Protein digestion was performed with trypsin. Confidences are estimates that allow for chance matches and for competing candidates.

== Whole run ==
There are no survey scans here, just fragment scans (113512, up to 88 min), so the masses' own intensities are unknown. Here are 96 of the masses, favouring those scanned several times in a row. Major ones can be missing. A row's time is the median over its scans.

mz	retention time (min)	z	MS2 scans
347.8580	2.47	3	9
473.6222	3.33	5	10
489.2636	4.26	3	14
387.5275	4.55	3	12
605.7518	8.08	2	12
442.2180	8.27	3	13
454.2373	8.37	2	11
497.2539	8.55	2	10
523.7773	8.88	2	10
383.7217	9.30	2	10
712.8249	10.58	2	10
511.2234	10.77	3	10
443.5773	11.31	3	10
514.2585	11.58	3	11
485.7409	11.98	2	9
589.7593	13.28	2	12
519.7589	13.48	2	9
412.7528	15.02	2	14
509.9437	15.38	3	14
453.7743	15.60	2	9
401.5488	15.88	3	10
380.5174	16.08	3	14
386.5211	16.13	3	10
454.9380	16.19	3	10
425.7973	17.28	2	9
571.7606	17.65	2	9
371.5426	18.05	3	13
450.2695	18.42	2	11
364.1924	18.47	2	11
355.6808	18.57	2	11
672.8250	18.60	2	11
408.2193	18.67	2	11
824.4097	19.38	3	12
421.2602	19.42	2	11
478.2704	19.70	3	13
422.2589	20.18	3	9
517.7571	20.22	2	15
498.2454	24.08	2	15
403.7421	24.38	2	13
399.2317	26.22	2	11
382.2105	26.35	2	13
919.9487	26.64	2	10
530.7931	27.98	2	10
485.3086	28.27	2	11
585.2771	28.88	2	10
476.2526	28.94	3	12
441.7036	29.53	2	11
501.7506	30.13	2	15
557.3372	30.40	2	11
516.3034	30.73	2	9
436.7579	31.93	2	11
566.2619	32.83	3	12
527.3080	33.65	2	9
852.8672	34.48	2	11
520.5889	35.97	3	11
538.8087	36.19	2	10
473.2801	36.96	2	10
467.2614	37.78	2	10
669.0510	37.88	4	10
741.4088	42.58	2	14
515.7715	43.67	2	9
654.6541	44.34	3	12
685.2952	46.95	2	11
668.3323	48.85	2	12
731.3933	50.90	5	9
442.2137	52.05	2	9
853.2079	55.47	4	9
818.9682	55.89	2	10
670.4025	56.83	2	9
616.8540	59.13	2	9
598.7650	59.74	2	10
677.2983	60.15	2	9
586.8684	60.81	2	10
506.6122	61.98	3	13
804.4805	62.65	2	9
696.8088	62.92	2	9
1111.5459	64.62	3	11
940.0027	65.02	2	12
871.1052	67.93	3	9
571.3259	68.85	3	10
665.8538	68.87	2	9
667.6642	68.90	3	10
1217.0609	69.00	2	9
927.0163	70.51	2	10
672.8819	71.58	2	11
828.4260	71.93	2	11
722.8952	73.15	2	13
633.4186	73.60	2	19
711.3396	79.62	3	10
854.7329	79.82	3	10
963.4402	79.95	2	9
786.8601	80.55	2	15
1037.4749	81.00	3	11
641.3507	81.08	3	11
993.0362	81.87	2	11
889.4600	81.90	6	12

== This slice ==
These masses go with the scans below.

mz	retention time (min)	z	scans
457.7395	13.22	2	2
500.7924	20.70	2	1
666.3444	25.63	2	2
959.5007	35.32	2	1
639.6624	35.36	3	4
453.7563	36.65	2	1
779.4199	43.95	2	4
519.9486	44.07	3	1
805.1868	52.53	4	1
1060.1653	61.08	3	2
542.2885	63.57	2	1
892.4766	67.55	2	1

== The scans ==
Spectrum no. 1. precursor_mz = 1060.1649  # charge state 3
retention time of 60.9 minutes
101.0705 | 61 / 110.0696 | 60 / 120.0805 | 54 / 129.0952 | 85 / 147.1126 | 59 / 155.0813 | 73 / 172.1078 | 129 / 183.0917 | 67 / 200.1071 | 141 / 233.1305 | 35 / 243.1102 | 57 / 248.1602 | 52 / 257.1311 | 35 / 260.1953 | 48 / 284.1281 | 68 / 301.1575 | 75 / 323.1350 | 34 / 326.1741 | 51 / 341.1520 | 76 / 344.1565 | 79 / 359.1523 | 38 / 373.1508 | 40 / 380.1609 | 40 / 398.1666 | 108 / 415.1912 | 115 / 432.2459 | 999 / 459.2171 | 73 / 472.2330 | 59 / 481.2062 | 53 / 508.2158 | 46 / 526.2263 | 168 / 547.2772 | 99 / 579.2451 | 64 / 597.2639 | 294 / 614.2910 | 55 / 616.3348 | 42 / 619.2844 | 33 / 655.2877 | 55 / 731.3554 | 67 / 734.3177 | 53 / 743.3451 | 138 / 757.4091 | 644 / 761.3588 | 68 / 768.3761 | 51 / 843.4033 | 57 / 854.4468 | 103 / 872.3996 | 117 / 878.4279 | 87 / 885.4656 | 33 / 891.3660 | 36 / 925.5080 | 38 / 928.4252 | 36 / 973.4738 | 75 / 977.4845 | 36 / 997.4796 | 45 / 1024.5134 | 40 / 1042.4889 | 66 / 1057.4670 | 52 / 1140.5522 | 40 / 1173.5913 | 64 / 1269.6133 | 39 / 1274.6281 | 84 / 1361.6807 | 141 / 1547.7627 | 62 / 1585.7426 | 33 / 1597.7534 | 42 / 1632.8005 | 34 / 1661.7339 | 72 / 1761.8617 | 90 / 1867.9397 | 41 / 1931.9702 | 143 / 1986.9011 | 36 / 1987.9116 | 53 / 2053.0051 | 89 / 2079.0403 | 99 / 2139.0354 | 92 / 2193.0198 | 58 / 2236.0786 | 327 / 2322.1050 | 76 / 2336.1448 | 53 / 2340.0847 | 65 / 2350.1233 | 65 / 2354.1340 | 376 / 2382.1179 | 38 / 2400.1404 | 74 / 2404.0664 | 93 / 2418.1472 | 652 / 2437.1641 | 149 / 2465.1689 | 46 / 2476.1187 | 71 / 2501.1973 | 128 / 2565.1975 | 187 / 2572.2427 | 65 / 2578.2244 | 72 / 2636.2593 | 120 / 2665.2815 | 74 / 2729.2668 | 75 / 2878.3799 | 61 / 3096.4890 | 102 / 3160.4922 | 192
Matched peaks: 147.1126 [y1]; 248.1602 [y2]; 432.2459 [y4]; 547.2772 [y5]; 757.4091 [y7]; 973.4738 [y9]; 1173.5913 [y11]; 1361.6807 [y13]; 1547.7627 [y14]; 2193.0198 [y19]; 2418.1472 [y21]; 2565.1975 [y22]; 2636.2593 [y23]; 2878.3799 [y26]; 415.1912 [b5]; 614.2910 [b7]; 761.3588 [b8]; 2354.1340 [y21-64]; 2400.1404 [y21-18]; 2501.1973 [y22-64]; 2572.2427 [y23-64]; 284.1281 [b3-17]; 341.1520 [b4-17]; 398.1666 [b5-17]; 526.2263 [b6-17]; 597.2639 [b7-17]; 743.3451 [b8-18]; 2404.0664 [b22-18]; 2729.2668 [b25-18]; 101.0705 [a1]; 172.1078 [a2]; 243.1102 [internal GGQ]; 326.1741 [internal DPL]; 344.1565 [internal TGGQ]; 734.3177 [internal PQM(ox)VFD]; 110.0696 [imm(H)]; 120.0805 [imm(F)]
Plausible peptides: {"QATGGQAFPQM(ox)VFDHWSTLSTDPLDPSTK": "99%"}

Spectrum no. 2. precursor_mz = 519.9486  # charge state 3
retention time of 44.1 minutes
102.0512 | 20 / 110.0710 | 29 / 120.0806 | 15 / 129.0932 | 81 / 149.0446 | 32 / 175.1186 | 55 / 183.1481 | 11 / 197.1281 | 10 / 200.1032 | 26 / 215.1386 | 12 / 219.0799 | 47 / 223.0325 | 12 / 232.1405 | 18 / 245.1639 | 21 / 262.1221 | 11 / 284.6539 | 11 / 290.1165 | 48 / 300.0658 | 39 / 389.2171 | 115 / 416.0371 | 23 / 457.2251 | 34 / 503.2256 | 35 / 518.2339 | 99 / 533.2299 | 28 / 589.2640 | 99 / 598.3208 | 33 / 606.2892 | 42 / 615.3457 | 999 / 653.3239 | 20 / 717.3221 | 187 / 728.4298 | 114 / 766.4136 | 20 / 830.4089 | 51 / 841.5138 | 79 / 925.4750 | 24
Matched peaks: 175.1186 [y1]; 615.3457 [y5]; 728.4298 [y6]; 841.5138 [y7]; 219.0799 [b2]; 290.1165 [b3]; 589.2640 [b6]; 717.3221 [b7]; 830.4089 [b8]; 598.3208 [y5-17]; 653.3239 [b7-64]; 766.4136 [b8-64]; 925.4750 [b9-18]; 262.1221 [a3]; 197.1281 [internal TL-18]; 200.1032 [internal AQ]; 215.1386 [internal TL]
Plausible peptides: {"M(ox)AAVEAQLLPETLR": "99%"}

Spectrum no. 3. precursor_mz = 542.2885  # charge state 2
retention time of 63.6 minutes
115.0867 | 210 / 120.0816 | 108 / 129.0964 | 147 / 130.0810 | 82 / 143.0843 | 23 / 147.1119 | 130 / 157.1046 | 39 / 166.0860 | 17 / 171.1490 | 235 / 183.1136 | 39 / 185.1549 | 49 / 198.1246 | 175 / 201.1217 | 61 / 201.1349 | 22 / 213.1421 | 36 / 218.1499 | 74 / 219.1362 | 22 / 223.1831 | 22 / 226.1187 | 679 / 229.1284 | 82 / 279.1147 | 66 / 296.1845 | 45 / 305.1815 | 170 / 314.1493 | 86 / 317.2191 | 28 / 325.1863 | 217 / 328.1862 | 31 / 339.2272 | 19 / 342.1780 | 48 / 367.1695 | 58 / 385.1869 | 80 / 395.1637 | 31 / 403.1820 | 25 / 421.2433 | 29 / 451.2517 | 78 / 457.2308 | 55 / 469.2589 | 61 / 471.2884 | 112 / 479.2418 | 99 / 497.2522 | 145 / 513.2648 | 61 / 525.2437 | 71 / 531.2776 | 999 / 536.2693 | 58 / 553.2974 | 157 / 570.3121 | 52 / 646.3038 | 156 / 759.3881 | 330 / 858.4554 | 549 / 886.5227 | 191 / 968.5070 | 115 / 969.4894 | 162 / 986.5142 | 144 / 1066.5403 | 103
Matched peaks: 147.1119 [y1]; 218.1499 [y2]; 305.1815 [y3]; 531.2776 [y5]; 646.3038 [y6]; 759.3881 [y7]; 858.4554 [y8]; 986.5142 [y9]; 226.1187 [b2]; 325.1863 [b3]; 553.2974 [b5]; 201.1217 [y2-17]; 513.2648 [y5-18]; 968.5070 [y9-18]; 969.4894 [y9-17]; 421.2433 [b4-17]; 536.2693 [b5-17]; 198.1246 [a2]; 328.1862 [internal VLD]
Plausible peptides: {"PQVLDPESAK": "99%"}

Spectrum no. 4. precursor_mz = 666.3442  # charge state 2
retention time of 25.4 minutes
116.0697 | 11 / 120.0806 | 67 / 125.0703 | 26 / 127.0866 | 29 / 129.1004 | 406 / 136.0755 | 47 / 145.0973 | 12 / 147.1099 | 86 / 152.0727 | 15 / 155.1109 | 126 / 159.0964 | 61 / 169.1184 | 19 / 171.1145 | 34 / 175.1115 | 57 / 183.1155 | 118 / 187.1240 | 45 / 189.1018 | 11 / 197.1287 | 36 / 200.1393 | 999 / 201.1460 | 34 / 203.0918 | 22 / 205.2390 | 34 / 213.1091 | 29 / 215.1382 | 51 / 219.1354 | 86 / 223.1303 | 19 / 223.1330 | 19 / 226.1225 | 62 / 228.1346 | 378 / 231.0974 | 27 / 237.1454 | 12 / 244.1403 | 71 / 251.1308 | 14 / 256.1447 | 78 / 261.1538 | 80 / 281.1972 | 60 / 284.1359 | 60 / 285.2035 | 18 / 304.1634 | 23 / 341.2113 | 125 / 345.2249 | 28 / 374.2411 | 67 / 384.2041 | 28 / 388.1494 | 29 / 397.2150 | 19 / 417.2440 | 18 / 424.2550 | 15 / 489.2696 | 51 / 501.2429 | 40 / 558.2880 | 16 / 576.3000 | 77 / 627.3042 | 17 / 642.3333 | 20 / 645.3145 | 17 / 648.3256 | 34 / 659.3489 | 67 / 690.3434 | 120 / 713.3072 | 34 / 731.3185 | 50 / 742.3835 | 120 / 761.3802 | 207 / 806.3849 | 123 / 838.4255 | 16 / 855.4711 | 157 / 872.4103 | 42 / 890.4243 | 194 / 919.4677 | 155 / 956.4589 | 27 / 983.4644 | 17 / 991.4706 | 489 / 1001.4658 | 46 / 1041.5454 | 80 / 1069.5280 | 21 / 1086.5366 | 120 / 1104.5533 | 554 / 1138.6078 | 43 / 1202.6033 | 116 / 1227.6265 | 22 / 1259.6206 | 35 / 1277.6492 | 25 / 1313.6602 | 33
Matched peaks: 261.1538 [y2]; 374.2411 [y3]; 489.2696 [y4]; 576.3000 [y5]; 690.3434 [y6]; 761.3802 [y7]; 890.4243 [y8]; 991.4706 [y9]; 1104.5533 [y10]; 228.1346 [b2]; 558.2880 [y5-18]; 872.4103 [y8-18]; 1086.5366 [y10-18]; 424.2550 [b4-18]; 200.1393 [a2]; 197.1287 [internal LT-18]; 215.1382 [internal LT]; 231.0974 [internal TE]; 388.1494 [internal ANSD]
Plausible peptides: {"NILTEANSDLNK": "99%"}

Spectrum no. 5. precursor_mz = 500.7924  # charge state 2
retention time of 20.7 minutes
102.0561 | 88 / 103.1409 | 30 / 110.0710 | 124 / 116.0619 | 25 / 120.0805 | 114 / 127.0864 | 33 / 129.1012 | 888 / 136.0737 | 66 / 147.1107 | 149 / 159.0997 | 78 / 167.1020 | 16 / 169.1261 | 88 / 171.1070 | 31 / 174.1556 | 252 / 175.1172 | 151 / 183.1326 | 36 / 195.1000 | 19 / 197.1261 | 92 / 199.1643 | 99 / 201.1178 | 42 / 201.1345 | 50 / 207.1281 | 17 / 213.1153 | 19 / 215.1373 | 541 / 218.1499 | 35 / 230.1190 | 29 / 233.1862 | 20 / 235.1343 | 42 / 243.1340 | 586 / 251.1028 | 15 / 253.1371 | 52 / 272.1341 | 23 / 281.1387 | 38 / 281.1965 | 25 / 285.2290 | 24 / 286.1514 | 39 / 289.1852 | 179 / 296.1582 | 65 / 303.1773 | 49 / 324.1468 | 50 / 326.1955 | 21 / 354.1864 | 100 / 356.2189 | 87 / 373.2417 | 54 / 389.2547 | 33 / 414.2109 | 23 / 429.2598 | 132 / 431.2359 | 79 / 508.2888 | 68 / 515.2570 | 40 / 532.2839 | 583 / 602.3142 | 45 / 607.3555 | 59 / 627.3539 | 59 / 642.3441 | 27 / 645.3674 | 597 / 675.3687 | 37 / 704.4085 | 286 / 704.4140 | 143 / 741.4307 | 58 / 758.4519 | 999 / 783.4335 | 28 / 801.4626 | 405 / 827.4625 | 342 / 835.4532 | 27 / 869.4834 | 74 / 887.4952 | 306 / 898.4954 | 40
Matched peaks: 175.1172 [y1]; 303.1773 [y2]; 431.2359 [y3]; 532.2839 [y4]; 645.3674 [y5]; 758.4519 [y6]; 887.4952 [y7]; 243.1340 [b2]; 356.2189 [b3]; 286.1514 [y2-17]; 414.2109 [y3-17]; 515.2570 [y4-17]; 627.3539 [y5-18]; 741.4307 [y6-17]; 869.4834 [y7-18]; 215.1373 [a2]; 102.0561 [imm(E)]
Plausible peptides: {"LELLTQQR": "99%"}

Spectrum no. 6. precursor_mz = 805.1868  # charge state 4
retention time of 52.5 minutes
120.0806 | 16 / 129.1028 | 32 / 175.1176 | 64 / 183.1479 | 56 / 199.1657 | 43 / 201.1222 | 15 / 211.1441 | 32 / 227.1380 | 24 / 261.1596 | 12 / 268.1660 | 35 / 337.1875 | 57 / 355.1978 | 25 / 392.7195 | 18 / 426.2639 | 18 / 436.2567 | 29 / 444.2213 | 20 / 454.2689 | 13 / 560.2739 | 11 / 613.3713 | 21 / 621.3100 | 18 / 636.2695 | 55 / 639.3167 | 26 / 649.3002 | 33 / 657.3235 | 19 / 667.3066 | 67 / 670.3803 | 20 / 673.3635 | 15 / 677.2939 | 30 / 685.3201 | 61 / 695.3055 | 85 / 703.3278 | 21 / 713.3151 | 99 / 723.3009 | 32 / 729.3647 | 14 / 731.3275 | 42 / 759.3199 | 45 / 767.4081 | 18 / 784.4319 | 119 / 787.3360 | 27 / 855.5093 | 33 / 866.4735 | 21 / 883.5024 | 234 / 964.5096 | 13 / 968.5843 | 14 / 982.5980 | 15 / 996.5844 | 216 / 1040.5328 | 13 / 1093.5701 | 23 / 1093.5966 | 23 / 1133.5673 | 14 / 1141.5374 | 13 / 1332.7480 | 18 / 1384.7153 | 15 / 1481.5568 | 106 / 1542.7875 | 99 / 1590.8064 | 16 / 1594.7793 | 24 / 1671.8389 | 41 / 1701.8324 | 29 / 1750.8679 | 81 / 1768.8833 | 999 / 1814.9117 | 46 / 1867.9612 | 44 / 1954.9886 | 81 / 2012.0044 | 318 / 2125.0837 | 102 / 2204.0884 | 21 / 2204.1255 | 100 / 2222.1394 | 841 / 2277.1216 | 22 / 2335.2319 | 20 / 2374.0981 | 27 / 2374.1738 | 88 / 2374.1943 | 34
Matched peaks: 175.1176 [y1]; 444.2213 [y4]; 729.3647 [y6]; 1384.7153 [y12]; 1542.7875 [y14]; 1671.8389 [y15]; 1768.8833 [y16]; 1867.9612 [y17]; 1954.9886 [y18]; 2012.0044 [y19]; 2125.0837 [y20]; 2222.1394 [y21]; 2335.2319 [y22]; 613.3713 [b6]; 670.3803 [b7]; 784.4319 [b8]; 392.7195 [b8^2]; 883.5024 [b9]; 996.5844 [b10]; 1141.5374 [y10-17]; 1750.8679 [y16-18]; 2204.1255 [y21-18]; 767.4081 [b8-17]; 866.4735 [b9-17]; 1332.7480 [b14-18]; 855.5093 [a9]; 968.5843 [a10]; 183.1479 [internal LP-28]; 201.1222 [internal SL]; 211.1441 [internal LP]; 268.1660 [internal PLG]; 355.1978 [internal PLGS]; 454.2689 [internal PLGSV]
Plausible peptides: {"KASLNVGNVLPLGSVPEGTIISNVEERPGDR": "99%"}

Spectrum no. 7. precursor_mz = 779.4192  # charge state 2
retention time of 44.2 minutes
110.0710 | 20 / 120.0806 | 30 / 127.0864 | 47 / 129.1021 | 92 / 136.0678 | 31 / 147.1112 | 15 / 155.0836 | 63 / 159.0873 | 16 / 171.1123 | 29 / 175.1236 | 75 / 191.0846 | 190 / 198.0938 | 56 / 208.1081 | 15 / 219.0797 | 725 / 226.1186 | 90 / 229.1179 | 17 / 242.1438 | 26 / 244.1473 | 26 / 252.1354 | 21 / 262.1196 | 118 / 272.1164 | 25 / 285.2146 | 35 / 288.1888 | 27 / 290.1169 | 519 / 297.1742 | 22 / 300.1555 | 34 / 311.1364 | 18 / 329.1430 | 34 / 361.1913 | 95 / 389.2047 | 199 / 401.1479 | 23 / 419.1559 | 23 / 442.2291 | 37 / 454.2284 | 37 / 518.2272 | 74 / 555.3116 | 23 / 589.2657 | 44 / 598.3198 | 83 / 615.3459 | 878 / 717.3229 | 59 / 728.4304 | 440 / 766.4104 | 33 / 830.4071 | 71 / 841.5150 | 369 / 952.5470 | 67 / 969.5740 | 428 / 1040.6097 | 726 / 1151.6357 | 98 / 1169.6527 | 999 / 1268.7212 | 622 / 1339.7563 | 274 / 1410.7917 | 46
The same neutral mass as scan 2, at another charge and at about the same time. Shared peaks include that scan's b2, b3, b6, b7, b8, y5, y6 and y7.
Matched peaks: 615.3459 [y5]; 728.4304 [y6]; 841.5150 [y7]; 969.5740 [y8]; 1040.6097 [y9]; 1169.6527 [y10]; 1268.7212 [y11]; 1339.7563 [y12]; 1410.7917 [y13]; 219.0797 [b2]; 290.1169 [b3]; 518.2272 [b5]; 589.2657 [b6]; 717.3229 [b7]; 830.4071 [b8]; 598.3198 [y5-17]; 952.5470 [y8-17]; 1151.6357 [y10-18]; 226.1186 [b3-64]; 454.2284 [b5-64]; 766.4104 [b8-64]; 191.0846 [a2]; 262.1196 [a3]; 171.1123 [internal AV]; 229.1179 [internal VE]; 300.1555 [internal AVE]; 311.1364 [internal EAQ-18]; 329.1430 [internal EAQ]; 442.2291 [internal EAQL]
Plausible peptides: {"M(ox)AAVEAQLLPETLR": "99%"}

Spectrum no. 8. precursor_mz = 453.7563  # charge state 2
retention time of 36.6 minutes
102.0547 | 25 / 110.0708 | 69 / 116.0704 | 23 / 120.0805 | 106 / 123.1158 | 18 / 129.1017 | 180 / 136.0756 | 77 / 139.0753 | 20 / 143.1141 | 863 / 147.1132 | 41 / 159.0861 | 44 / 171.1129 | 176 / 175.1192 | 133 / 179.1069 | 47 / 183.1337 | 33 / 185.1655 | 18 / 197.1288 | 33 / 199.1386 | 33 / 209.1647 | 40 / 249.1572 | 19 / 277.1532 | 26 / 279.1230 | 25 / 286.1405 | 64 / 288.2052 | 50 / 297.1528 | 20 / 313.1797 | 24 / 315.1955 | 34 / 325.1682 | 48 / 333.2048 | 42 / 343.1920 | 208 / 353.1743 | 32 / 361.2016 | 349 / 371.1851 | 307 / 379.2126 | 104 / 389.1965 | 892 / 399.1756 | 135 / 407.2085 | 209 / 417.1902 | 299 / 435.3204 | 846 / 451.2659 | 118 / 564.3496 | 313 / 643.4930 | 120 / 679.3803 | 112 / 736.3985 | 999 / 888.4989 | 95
Matched peaks: 175.1192 [y1]; 288.2052 [y2]; 451.2659 [y3]; 564.3496 [y4]; 679.3803 [y5]; 736.3985 [y6]; 171.1129 [b2]; 286.1405 [internal LGD]; 136.0756 [imm(Y)]
Plausible peptides: {"GLGDLYLR": "99%"}

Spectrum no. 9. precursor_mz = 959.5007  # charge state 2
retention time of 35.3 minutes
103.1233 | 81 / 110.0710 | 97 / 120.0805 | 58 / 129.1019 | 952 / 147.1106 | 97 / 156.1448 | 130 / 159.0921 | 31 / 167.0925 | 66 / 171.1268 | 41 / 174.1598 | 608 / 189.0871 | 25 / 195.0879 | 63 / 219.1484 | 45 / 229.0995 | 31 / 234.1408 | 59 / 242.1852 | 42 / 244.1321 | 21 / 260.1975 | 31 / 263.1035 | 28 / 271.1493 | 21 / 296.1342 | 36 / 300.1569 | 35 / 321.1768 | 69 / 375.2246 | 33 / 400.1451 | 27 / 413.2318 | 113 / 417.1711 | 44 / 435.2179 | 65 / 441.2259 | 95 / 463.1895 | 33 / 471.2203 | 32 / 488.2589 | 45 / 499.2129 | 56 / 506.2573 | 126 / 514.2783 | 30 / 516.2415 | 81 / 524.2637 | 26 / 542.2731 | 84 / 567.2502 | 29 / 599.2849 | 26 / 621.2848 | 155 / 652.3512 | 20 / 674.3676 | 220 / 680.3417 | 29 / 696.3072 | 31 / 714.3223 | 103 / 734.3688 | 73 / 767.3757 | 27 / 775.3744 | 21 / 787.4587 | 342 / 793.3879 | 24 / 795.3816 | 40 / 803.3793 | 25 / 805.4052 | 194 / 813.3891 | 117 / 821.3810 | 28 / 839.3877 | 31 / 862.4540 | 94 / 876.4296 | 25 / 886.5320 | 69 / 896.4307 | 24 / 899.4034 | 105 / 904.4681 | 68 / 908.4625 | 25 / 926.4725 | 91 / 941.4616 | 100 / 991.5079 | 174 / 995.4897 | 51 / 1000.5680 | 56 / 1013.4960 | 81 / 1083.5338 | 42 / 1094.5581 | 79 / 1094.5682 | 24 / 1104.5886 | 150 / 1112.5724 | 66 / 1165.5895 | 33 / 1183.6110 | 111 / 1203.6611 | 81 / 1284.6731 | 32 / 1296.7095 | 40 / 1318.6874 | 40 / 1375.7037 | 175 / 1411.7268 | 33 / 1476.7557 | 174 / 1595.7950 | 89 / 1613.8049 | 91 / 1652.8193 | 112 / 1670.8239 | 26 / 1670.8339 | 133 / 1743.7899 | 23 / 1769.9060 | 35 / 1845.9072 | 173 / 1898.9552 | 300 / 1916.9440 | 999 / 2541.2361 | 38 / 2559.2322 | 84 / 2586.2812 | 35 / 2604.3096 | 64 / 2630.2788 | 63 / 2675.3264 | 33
Matched peaks: 147.1106 [y1]; 321.1768 [y3]; 435.2179 [y4]; 506.2573 [y5]; 621.2848 [y6]; 734.3688 [y7]; 805.4052 [y8]; 904.4681 [y9]; 991.5079 [y10]; 1104.5886 [y11]; 1203.6611 [y12]; 1318.6874 [y13]; 1375.7037 [y14]; 1476.7557 [y15]; 1613.8049 [y16]; 1670.8339 [y17]; 1769.9060 [y18]; 441.2259 [b4]; 542.2731 [b5]; 714.3223 [b7]; 813.3891 [b8]; 926.4725 [b9]; 1013.4960 [b10]; 1112.5724 [b11]; 1183.6110 [b12]; 1411.7268 [b14]; 129.1019 [y1-18]; 1595.7950 [y16-18]; 1652.8193 [y17-18]; 524.2637 [b5-18]; 696.3072 [b7-18]; 795.3816 [b8-18]; 908.4625 [b9-18]; 995.4897 [b10-18]; 1094.5581 [b11-18]; 1165.5895 [b12-18]; 219.1484 [a2]; 413.2318 [a4]; 514.2783 [a5]; 296.1342 [internal GHT]; 300.1569 [internal AID]; 110.0710 [imm(H)]; 120.0805 [imm(F)]
Plausible peptides: {"FVGHTGDVLSVAIDANSSK picked at isotope +1": "90%"}

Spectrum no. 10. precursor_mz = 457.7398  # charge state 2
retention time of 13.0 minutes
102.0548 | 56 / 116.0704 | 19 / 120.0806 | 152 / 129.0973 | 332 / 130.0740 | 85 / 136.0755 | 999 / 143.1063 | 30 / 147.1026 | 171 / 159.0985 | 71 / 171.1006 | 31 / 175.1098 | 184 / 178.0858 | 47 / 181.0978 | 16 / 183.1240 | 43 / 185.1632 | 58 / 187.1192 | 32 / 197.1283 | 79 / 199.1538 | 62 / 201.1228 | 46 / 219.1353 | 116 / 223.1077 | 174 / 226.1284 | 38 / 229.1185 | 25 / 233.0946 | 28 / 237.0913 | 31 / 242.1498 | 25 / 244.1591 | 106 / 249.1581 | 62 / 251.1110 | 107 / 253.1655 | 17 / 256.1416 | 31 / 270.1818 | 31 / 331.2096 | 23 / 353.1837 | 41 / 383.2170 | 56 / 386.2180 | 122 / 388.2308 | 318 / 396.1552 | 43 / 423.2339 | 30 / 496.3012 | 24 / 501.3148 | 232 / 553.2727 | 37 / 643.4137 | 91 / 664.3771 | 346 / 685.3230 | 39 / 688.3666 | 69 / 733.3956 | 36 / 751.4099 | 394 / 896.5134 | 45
Matched peaks: 331.2096 [y3]; 388.2308 [y4]; 501.3148 [y5]; 664.3771 [y6]; 751.4099 [y7]; 733.3956 [y7-18]; 233.0946 [b2-18]; 396.1552 [b3-18]; 223.1077 [a2]; 136.0755 [imm(Y)]
Plausible peptides: {"YSYIGGVR": "99%"}

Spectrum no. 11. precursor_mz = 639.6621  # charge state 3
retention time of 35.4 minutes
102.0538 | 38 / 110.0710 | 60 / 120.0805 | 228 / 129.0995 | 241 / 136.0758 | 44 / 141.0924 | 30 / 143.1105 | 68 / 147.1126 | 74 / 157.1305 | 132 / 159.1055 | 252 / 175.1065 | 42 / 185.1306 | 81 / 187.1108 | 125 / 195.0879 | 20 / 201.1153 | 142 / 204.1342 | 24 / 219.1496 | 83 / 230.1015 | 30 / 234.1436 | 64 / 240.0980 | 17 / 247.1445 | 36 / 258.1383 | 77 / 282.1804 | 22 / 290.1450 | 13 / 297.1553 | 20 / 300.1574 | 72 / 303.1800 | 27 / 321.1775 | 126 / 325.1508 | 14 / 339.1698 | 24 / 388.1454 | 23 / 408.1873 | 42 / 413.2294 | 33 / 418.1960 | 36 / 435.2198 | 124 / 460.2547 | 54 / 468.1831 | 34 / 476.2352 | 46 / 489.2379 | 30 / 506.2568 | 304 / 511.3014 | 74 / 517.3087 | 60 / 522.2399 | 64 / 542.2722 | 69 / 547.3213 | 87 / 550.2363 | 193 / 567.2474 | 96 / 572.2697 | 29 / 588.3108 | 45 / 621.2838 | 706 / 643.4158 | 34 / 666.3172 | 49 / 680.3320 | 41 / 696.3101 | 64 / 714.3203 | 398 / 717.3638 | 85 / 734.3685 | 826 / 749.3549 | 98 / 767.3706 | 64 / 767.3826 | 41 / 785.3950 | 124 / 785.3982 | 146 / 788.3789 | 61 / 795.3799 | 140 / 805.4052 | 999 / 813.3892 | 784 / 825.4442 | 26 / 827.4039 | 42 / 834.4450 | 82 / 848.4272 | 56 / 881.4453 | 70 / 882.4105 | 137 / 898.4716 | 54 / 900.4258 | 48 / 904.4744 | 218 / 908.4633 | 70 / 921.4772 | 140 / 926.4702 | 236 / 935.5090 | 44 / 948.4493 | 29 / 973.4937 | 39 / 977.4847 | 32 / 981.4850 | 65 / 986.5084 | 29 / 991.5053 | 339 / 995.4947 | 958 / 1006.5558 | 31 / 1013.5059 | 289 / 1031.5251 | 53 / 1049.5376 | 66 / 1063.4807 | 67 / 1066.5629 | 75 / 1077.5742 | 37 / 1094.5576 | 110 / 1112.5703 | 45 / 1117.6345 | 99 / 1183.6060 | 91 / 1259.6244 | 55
Matched peaks: 147.1126 [y1]; 234.1436 [y2]; 321.1775 [y3]; 435.2198 [y4]; 506.2568 [y5]; 621.2838 [y6]; 734.3685 [y7]; 805.4052 [y8]; 904.4744 [y9]; 991.5053 [y10]; 247.1445 [b2]; 542.2722 [b5]; 714.3203 [b7]; 813.3892 [b8]; 926.4702 [b9]; 1013.5059 [b10]; 1112.5703 [b11]; 1183.6060 [b12]; 418.1960 [y4-17]; 788.3789 [y8-17]; 973.4937 [y10-18]; 827.4039 [y17-17^2]; 696.3101 [b7-18]; 795.3799 [b8-18]; 908.4633 [b9-18]; 995.4947 [b10-18]; 1094.5576 [b11-18]; 219.1496 [a2]; 785.3950 [a8]; 195.0879 [internal GH]; 300.1574 [internal AID]; 388.1454 [internal DANS]; 110.0710 [imm(H)]; 120.0805 [imm(F)]
Plausible peptides: {"FVGHTGDVLSVAIDANSSK": "99%"}

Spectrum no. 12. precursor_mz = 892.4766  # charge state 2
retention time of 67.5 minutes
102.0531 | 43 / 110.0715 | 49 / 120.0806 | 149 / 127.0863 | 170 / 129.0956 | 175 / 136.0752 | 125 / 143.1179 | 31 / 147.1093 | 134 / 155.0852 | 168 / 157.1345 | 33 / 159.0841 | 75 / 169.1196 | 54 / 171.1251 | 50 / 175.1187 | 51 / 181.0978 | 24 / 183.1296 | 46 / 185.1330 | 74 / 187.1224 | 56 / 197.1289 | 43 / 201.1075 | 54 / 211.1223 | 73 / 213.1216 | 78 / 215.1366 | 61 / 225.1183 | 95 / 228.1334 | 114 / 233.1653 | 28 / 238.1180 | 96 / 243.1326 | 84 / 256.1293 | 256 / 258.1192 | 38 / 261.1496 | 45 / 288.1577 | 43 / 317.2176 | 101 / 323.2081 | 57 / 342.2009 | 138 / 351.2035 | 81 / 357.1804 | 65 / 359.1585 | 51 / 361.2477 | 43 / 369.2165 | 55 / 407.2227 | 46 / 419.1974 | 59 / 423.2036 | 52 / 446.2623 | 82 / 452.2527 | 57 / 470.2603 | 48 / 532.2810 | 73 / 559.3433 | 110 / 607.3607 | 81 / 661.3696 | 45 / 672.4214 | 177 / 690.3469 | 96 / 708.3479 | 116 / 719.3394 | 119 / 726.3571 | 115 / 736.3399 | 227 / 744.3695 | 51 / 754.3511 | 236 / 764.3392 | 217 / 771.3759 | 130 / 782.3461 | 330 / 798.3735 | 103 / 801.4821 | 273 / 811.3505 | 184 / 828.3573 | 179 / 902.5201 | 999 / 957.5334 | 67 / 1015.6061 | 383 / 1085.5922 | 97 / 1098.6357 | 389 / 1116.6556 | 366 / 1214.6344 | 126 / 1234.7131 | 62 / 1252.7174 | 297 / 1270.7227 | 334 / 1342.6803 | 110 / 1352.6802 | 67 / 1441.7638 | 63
Matched peaks: -
Plausible peptides: no peptide assigned

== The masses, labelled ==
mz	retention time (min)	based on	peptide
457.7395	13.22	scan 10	YSYIGGVR
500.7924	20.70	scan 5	LELLTQQR
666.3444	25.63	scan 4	NILTEANSDLNK
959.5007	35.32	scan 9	FVGHTGDVLSVAIDANSSK picked at isotope +1
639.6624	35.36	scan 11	FVGHTGDVLSVAIDANSSK
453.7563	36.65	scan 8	GLGDLYLR
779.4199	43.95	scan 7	M(ox)AAVEAQLLPETLR
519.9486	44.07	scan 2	M(ox)AAVEAQLLPETLR
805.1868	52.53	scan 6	KASLNVGNVLPLGSVPEGTIISNVEERPGDR
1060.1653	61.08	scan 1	QATGGQAFPQM(ox)VFDHWSTLSTDPLDPSTK
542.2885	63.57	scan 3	PQVLDPESAK
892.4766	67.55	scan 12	unlabelled